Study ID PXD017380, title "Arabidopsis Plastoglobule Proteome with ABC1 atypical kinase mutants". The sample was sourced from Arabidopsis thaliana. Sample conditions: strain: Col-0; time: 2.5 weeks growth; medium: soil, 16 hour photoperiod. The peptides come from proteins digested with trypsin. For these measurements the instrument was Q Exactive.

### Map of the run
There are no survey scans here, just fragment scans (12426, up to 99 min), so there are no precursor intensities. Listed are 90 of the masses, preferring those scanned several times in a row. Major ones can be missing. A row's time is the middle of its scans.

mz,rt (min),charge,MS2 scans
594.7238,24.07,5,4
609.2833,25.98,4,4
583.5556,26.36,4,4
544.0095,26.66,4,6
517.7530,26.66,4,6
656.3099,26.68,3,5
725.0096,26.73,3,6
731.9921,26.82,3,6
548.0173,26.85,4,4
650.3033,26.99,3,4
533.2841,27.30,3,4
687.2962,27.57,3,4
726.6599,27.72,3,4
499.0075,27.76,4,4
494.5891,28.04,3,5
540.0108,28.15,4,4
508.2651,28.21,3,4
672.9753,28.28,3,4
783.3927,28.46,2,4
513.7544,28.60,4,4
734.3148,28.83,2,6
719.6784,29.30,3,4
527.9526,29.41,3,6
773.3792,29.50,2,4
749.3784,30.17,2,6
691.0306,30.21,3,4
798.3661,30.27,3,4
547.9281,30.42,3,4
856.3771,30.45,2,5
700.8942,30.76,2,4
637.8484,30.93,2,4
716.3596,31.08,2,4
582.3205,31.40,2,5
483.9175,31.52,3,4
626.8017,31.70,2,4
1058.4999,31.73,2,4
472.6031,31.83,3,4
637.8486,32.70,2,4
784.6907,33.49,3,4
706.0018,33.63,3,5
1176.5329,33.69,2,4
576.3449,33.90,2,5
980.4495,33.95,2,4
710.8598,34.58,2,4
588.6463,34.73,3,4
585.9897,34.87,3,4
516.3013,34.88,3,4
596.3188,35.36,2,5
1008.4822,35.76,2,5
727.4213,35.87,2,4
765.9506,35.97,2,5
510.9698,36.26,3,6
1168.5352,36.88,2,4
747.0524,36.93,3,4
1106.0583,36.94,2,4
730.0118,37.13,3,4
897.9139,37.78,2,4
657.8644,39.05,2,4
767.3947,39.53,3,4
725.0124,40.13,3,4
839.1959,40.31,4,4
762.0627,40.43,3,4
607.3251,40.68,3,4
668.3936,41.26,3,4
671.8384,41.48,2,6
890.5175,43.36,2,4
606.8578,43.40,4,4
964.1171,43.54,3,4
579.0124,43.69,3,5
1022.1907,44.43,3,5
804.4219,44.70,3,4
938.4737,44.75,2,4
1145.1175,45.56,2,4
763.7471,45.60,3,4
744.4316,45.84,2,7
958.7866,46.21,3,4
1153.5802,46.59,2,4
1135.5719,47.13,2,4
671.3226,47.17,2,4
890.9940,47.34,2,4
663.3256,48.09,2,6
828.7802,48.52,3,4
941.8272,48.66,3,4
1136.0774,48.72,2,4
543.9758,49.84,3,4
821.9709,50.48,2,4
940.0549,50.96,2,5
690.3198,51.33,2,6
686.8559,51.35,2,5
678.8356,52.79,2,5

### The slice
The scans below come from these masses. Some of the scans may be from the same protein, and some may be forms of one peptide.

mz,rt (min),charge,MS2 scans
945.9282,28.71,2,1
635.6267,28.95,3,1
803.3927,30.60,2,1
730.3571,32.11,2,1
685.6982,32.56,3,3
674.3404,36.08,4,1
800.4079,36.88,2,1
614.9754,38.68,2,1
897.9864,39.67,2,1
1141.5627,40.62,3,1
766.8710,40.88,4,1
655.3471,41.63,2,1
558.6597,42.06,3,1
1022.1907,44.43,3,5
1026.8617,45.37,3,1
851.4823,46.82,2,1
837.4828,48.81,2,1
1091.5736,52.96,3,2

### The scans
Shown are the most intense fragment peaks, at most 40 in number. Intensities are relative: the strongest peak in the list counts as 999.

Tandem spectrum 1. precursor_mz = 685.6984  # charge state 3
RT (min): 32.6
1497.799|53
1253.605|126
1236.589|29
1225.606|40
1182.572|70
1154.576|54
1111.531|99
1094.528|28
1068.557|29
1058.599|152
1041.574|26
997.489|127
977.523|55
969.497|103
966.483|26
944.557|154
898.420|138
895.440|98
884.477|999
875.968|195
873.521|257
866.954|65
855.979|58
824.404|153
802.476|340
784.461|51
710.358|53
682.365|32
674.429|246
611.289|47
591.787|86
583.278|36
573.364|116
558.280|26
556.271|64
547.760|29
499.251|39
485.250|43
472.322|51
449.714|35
Peak assignments: 472.322 [y4+], 674.429 [y6+ +TT], 802.476 [y7+ +Q], 873.521 [y8+ +A], 944.557 [y9+ +A], 1058.599 [y10+ +N], 1497.799 [y14+], 855.979 [y16++ +GR], 884.477 [y17++ +G], 977.523 [y18++ +W], 558.280 [b5+], 898.420 [b8+ +PEN], 449.714 [b8++], 997.489 [b9+ +V], 499.251 [b9++], 1111.531 [b10+ +N], 556.271 [b10++], 1182.572 [b11+ +A], 591.787 [b11++], 1253.605 [b12+ +A], 784.461 [y7-H2O+], 1041.574 [y10-NH3+], 875.968 [y17-NH3++], 547.760 [b10-NH3++], 583.278 [b11-NH3++], 1236.589 [b12-NH3+], 969.497 [a9+], 1154.576 [a11+], 1225.606 [a12+]
Top hit: TWGGRPENVNAAQTTLLAR
Confidence in the match: almost certain
Other possibilities: none close

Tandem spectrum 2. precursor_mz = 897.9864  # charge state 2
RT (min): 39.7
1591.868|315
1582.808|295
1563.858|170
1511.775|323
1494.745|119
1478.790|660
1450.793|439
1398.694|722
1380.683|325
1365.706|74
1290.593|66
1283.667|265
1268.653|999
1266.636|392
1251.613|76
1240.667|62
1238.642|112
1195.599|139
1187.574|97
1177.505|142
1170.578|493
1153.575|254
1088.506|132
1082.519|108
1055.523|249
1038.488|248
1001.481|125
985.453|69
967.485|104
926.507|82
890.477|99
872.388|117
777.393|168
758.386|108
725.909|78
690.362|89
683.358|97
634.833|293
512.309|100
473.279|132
Peak assignments: 926.507 [y8+], 1170.578 [y10+ +DE], 1283.667 [y11+ +I], 1398.694 [y12+ +D], 1511.775 [y13+ +I], 1582.808 [y14+ +A], 512.309 [b5+], 1268.653 [b11+], 634.833 [b11++], 1365.706 [b12+ +P], 683.358 [b12++], 1478.790 [b13+ +I], 1591.868 [b14+ +L], 1266.636 [y11-NH3+], 1380.683 [y12-H2O+], 1494.745 [y13-NH3+], 1251.613 [b11-NH3+], 1450.793 [a13+]
Top hit: VLAIDIDEERNPILAN
Confidence in the match: almost certain
Other possibilities: none close

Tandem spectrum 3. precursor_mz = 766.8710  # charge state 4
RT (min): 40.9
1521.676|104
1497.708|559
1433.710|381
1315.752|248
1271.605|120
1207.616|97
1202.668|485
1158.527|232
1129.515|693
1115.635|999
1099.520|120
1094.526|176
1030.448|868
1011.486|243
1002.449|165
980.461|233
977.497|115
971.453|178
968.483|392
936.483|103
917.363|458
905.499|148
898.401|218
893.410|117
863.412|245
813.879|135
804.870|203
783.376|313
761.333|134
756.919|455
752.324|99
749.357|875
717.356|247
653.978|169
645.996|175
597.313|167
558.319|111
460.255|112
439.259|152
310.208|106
Peak assignments: 460.255 [y4+], 597.313 [y5+ +H], 783.376 [y7+ +GE], 898.401 [y8+ +D], 1011.486 [y9+ +L], 1158.527 [y10+ +M[Oxidation]], 1271.605 [y11+ +I], 1497.708 [y13+ +PE], 749.357 [y13++], 813.879 [y14++ +E], 863.412 [y15++ +V], 968.483 [y17++ +PI], 645.996 [y17+++], 917.363 [b9+], 1030.448 [b10+ +L], 1129.515 [b11+ +V], 1094.526 [y10-CH4SO+], 1207.616 [y11-CH4SO+], 1433.710 [y13-CH4SO+], 717.356 [y13-CH4SO++], 804.870 [y14-H2O++], 936.483 [y17-CH4SO++], 1002.449 [a10+], 439.259 [internal PIVE]
Top hit: YAAISQDSGLVPIVEPEIM[Oxidation]LDGEHGIDR + an aluminium ion in place of three protons (+23.958 Da) (site open)
Confidence in the match: about even
Other possibilities: none close

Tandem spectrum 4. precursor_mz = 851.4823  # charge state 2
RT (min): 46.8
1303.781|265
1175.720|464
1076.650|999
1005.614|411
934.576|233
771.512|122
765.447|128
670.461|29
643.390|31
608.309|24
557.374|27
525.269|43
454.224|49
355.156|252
Peak assignments: 557.374 [y4+], 670.461 [y5+ +L], 771.512 [y6+ +T], 934.576 [y7+ +Y], 1005.614 [y8+ +A], 1076.650 [y9+ +A], 1175.720 [y10+ +V], 1303.781 [y11+ +Q], 765.447 [y13++ +PE], 643.390 [y11-H2O++], 608.309 [b6-H2O+], 525.269 [internal PEQVA]
Top hit: ATPEQVAAYTLK[Formyl]LLR
Confidence in the match: more likely than not
Other possibilities: ATPEQVAAYT[Formyl]LKLLR, less likely

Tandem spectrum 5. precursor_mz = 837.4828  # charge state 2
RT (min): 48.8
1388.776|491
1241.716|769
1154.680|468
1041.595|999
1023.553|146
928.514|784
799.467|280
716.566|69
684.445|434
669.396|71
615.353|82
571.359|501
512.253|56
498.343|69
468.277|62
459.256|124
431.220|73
Peak assignments: 571.359 [y5+], 684.445 [y6+ +I], 799.467 [y7+ +D], 928.514 [y8+ +E], 1041.595 [y9+ +L], 1154.680 [y10+ +L], 1241.716 [y11+ +S], 1388.776 [y12+ +F], 615.353 [b6-H2O+]
Top hit: ATLFSLLEDIPVTVR
Confidence in the match: almost certain
Other possibilities: none close

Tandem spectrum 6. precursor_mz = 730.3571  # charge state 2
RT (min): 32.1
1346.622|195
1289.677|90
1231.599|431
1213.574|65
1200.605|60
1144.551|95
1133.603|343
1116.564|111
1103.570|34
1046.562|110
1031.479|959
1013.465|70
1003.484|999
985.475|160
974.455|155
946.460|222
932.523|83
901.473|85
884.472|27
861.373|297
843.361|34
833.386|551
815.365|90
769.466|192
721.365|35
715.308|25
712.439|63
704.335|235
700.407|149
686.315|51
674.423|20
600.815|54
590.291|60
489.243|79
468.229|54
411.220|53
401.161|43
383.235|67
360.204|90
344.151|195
Peak assignments: 360.204 [y3+ +ANR], 489.243 [y4+ +E], 590.291 [y5+ +T], 704.335 [y6+ +N], 833.386 [y7+ +E], 946.460 [y8+ +L], 1003.484 [y9+ +G], 1116.564 [y10+ +I], 1231.599 [y11+ +S[Formyl]], 1346.622 [y12+ +D], 344.151 [b3+ +LDS[Formyl]], 686.315 [y6-H2O+], 815.365 [y7-H2O+], 985.475 [y9-H2O+], 1213.574 [y11-H2O+]
Top hit: LDS[Formyl]IGLENTEANR
Confidence in the match: highly likely
Other possibilities: none close

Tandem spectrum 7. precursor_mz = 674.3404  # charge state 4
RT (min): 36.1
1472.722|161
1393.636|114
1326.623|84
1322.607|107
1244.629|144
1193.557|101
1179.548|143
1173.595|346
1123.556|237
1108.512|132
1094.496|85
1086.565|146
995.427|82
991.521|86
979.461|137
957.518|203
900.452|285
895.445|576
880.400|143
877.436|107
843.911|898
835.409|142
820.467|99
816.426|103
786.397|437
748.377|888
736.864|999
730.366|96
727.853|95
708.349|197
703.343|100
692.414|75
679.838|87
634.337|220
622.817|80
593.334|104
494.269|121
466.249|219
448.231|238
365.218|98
Peak assignments: 365.218 [y3+ +AFK], 494.269 [y4+ +E], 593.334 [y5+ +V], 820.467 [y7+ +QV], 957.518 [y8+ +H], 1086.565 [y9+ +E], 1173.595 [y10+ +S], 1244.629 [y11+ +A], 622.817 [y11++], 679.838 [y12++ +N], 708.349 [y13++ +G], 1472.722 [y14+ +G], 736.864 [y14++], 786.397 [y15++ +V], 843.911 [y16++ +D], 900.452 [y17++ +L], 466.249 [b5+], 634.337 [b7+ +PA], 748.377 [b8+ +N], 895.445 [b9+ +F], 448.231 [b9++], 1123.556 [b11+ +LD], 727.853 [y14-H2O++], 835.409 [y16-NH3++], 730.366 [b8-H2O+], 877.436 [b9-H2O+]
Top hit: LHGGTPANFLDVGGNASEHQVVEAFK
Confidence in the match: almost certain
Other possibilities: none close

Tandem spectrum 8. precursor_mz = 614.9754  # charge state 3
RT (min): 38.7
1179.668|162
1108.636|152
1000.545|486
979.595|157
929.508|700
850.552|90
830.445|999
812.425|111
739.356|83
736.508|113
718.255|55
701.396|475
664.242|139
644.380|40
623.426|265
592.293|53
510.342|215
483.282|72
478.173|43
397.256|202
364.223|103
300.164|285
Peak assignments: 397.256 [y3+ +HLK], 510.342 [y4+ +I], 623.426 [y5+ +L], 736.508 [y6+ +L], 850.552 [y7+ +N], 979.595 [y8+ +E], 1108.636 [y9+ +E], 1179.668 [y10+ +A], 664.242 [b5+], 718.255 [b6-NH3+]
Top hit: SM[Oxidation]ENWAEENLLIHLK
Confidence in the match: almost certain
Other possibilities: none close

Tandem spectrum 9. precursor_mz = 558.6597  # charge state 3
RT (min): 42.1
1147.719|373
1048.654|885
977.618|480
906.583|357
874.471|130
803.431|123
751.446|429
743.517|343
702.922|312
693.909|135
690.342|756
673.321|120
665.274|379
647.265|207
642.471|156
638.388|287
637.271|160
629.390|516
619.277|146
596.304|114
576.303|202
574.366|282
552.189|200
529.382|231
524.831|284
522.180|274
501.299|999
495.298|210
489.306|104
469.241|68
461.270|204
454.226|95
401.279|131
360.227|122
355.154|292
Peak assignments: 401.279 [y3+ +LLR], 529.382 [y4+ +K], 642.471 [y5+ +L], 743.517 [y6+ +T], 906.583 [y7+ +Y], 977.618 [y8+ +A], 489.306 [y8++], 1048.654 [y9+ +A], 524.831 [y9++], 1147.719 [y10+ +V], 574.366 [y10++], 638.388 [y11++ +Q], 702.922 [y12++ +E], 751.446 [y13++ +P], 501.299 [y13+++], 629.390 [y11-H2O++], 693.909 [y12-H2O++], 596.304 [internal PEQVAA]
Top hit: ATPEQVAAYTLKLLR
Confidence in the match: almost certain
Other possibilities: none close

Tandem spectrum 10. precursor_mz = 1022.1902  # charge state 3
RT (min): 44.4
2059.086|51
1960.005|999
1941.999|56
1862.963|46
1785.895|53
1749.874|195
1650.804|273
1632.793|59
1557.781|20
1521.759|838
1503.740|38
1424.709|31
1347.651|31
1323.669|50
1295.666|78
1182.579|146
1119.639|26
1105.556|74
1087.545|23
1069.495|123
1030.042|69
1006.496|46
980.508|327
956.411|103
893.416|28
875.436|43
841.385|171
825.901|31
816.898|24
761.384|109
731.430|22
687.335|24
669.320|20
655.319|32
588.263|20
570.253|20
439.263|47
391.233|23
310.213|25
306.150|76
Peak assignments: 655.319 [y5+], 841.385 [y7+ +GE], 956.411 [y8+ +D], 1069.495 [y9+ +L], 1182.579 [y10+ +L], 1295.666 [y11+ +I], 1424.709 [y12+ +E], 1521.759 [y13+ +P], 761.384 [y13++], 1650.804 [y14+ +E], 825.901 [y14++], 1749.874 [y15+ +V], 875.436 [y15++], 1862.963 [y16+ +I], 1960.005 [y17+ +P], 980.508 [y17++], 2059.086 [y18+ +V], 1030.042 [y18++], 1323.669 [y24++], 306.150 [b3+ +YAA], 1006.496 [b10+], 1105.556 [b11+ +V], 1503.740 [y13-H2O+], 1632.793 [y14-H2O+], 816.898 [y14-H2O++], 1941.999 [y17-H2O+], 1087.545 [b11-H2O+], 310.213 [internal LVP]
Top hit: YAAISQDSGLVPIVEPEILLDGEHDIDR
Confidence in the match: almost certain
Other possibilities: none close

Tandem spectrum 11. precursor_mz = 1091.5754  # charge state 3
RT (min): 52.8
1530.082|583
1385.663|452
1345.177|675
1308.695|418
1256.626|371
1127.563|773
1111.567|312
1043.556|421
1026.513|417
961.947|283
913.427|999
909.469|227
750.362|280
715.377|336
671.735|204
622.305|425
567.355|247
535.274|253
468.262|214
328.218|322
Peak assignments: 535.274 [y5+], 622.305 [y6+ +S], 750.362 [y7+ +Q], 913.427 [y8+ +Y], 1026.513 [y9+ +L], 1127.563 [y10+ +T], 567.355 [b6-H2O+]
Top hit: TLLVSAPGLGQYVSGAILFEETLYQSTTEGK
Confidence in the match: highly likely
Other possibilities: none close

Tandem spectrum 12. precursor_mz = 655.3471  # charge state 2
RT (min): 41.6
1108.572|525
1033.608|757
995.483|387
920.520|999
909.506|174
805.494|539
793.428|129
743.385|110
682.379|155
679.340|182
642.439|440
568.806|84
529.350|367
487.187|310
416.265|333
Peak assignments: 416.265 [y4+], 529.350 [y5+ +L], 642.439 [y6+ +L], 805.494 [y7+ +Y], 920.520 [y8+ +D], 1033.608 [y9+ +I], 487.187 [b4-H2O+]
Top hit: EM[Oxidation]IDYLLGLAR
Confidence in the match: almost certain
Other possibilities: none close

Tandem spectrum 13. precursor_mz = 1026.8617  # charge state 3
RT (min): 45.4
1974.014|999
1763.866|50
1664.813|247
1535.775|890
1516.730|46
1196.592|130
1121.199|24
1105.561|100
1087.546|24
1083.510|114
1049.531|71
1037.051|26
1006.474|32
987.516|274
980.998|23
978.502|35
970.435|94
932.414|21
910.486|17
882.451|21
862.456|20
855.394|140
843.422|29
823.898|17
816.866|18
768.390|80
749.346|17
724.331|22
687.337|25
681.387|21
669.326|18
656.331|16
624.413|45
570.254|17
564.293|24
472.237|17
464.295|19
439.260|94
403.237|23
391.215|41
Peak assignments: no assignments
Top hit: no peptide assigned

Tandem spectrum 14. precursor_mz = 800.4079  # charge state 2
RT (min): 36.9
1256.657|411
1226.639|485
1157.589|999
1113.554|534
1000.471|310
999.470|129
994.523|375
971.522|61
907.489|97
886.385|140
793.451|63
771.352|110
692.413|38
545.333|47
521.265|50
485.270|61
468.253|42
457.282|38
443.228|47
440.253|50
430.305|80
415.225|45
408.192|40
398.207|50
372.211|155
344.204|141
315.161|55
Peak assignments: 430.305 [y4+], 545.333 [y5+ +D], 793.451 [y7+ +TF], 907.489 [y8+ +N], 994.523 [y9+ +S], 1157.589 [y10+ +Y], 1256.657 [y11+ +V], 443.228 [b5+]
Top hit: GASQVYSNTFDAIVK
Confidence in the match: almost certain
Other possibilities: none close

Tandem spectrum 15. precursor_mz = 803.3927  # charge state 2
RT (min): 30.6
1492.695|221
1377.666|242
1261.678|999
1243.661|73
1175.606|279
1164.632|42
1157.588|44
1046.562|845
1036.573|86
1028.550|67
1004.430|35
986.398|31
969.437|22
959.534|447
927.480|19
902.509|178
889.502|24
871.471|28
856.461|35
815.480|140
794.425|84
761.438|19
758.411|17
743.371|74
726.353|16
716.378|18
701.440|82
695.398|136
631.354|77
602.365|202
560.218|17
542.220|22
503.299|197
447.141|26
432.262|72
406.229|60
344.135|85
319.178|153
Peak assignments: 319.178 [y3+ +GSR], 432.262 [y4+ +L], 503.299 [y5+ +A], 602.365 [y6+ +V], 701.440 [y7+ +V], 815.480 [y8+ +N], 902.509 [y9+ +S], 959.534 [y10+ +G], 1046.562 [y11+ +S], 1175.606 [y12+ +E], 1377.666 [y14+ +DS], 1492.695 [y15+ +D], 560.218 [b5+], 1004.430 [b10+], 1028.550 [y11-H2O+], 1157.588 [y12-H2O+], 542.220 [b5-H2O+], 986.398 [b10-H2O+], 447.141 [internal DDSE]
Top hit: IDDSESGSNVVALGSR
Confidence in the match: almost certain
Other possibilities: none close
Probably co-isolated: TNKPQFQEIIASTK (2+, m/z 802.94): 716.378 [b6+], 889.502 [y8+], 1036.573 [y9+], 1164.632 [y10+]

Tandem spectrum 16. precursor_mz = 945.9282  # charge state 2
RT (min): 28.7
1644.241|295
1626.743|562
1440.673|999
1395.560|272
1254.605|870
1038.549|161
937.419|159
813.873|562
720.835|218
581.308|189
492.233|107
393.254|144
Peak assignments: 393.254 [y3+ +FVK], 581.308 [y5+ +GM], 1038.549 [y9+], 1254.605 [y11+ +SE], 1440.673 [y13+ +GE], 720.835 [y13++], 1626.743 [y15+ +GE], 813.873 [y15++], 937.419 [prec-NH3++]
Top hit: YTGEGESEEAKEGMFVK
Confidence in the match: highly likely
Other possibilities: none close

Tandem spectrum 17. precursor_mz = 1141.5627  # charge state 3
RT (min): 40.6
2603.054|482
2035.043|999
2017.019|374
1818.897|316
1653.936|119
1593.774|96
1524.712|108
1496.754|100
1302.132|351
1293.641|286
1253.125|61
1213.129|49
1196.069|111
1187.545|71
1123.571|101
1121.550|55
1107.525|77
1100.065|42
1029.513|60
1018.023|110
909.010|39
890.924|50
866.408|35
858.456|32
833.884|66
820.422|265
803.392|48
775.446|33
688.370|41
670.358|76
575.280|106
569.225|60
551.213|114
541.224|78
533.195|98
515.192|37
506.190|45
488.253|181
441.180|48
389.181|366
Peak assignments: no assignments
Top hit: no confident match

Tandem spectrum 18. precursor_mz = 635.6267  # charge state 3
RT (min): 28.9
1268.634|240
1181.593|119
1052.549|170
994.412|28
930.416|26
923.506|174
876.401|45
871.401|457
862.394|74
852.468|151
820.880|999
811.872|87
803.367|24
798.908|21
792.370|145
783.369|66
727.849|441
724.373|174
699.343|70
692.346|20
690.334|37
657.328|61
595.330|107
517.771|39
Peak assignments: 595.330 [y5+], 724.373 [y6+ +E], 852.468 [y7+ +K], 923.506 [y8+ +A], 1052.549 [y9+ +E], 1181.593 [y10+ +E], 1268.634 [y11+ +S], 699.343 [y12++ +E], 727.849 [y13++ +G], 792.370 [y14++ +E], 820.880 [y15++ +G], 871.401 [y16++ +T], 517.771 [y9-H2O++], 690.334 [y12-H2O++], 783.369 [y14-H2O++], 811.872 [y15-H2O++], 862.394 [y16-H2O++]
Top hit: YTGEGESEEAKEGMFVK[Methyl]
Confidence in the match: less likely
Other possibilities: YTGEGESEEAKE[Methyl]GMFVK, less likely

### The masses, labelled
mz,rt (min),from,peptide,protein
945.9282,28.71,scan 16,YTGEGESEEAKEGMFVK,FBA2 (or a close relative)
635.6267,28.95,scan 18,YTGEGESEEAKEGMFVK[Methyl] (only a guess),"FBA2 (or a close relative), if the peptide is right"
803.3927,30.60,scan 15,IDDSESGSNVVALGSR,SUFE1
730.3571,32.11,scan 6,LDS[Formyl]IGLENTEANR,FBA2
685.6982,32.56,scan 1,TWGGRPENVNAAQTTLLAR,FBA2
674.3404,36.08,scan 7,LHGGTPANFLDVGGNASEHQVVEAFK,At2g20420
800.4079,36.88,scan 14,GASQVYSNTFDAIVK,MFL1
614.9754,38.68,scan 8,SM[Oxidation]ENWAEENLLIHLK,FAB2
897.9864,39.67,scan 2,VLAIDIDEERNPILAN,GLYK
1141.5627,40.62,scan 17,unknown,-
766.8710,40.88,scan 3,YAAISQDSGLVPIVEPEIM[Oxidation]LDGEHGIDR with an aluminium ion in place of three protons (+23.958 Da); the site is not settled (only a guess),"FBA1, if the peptide is right"
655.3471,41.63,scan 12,EM[Oxidation]IDYLLGLAR,At3g45770
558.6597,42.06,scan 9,ATPEQVAAYTLKLLR,FBA2
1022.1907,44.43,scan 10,YAAISQDSGLVPIVEPEILLDGEHDIDR,FBA2
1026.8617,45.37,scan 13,unknown,-
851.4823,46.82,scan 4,ATPEQVAAYTLK[Formyl]LLR (site uncertain),FBA2
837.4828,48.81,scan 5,ATLFSLLEDIPVTVR,XK1
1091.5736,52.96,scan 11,TLLVSAPGLGQYVSGAILFEETLYQSTTEGK,FBA2

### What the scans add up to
- Scans 1, 4, 6, 9, 10, 11 and 16: 6 peptides of Fructose-bisphosphate aldolase 2, chloroplastic (FBA2, Q944G9). These scans cover residues 83-95, 100-130, 211-238, 281-295, 348-366 and 378-394 of its 398 residues. 1 of the peptides could also come from a close relative. Scan 18 may belong here too.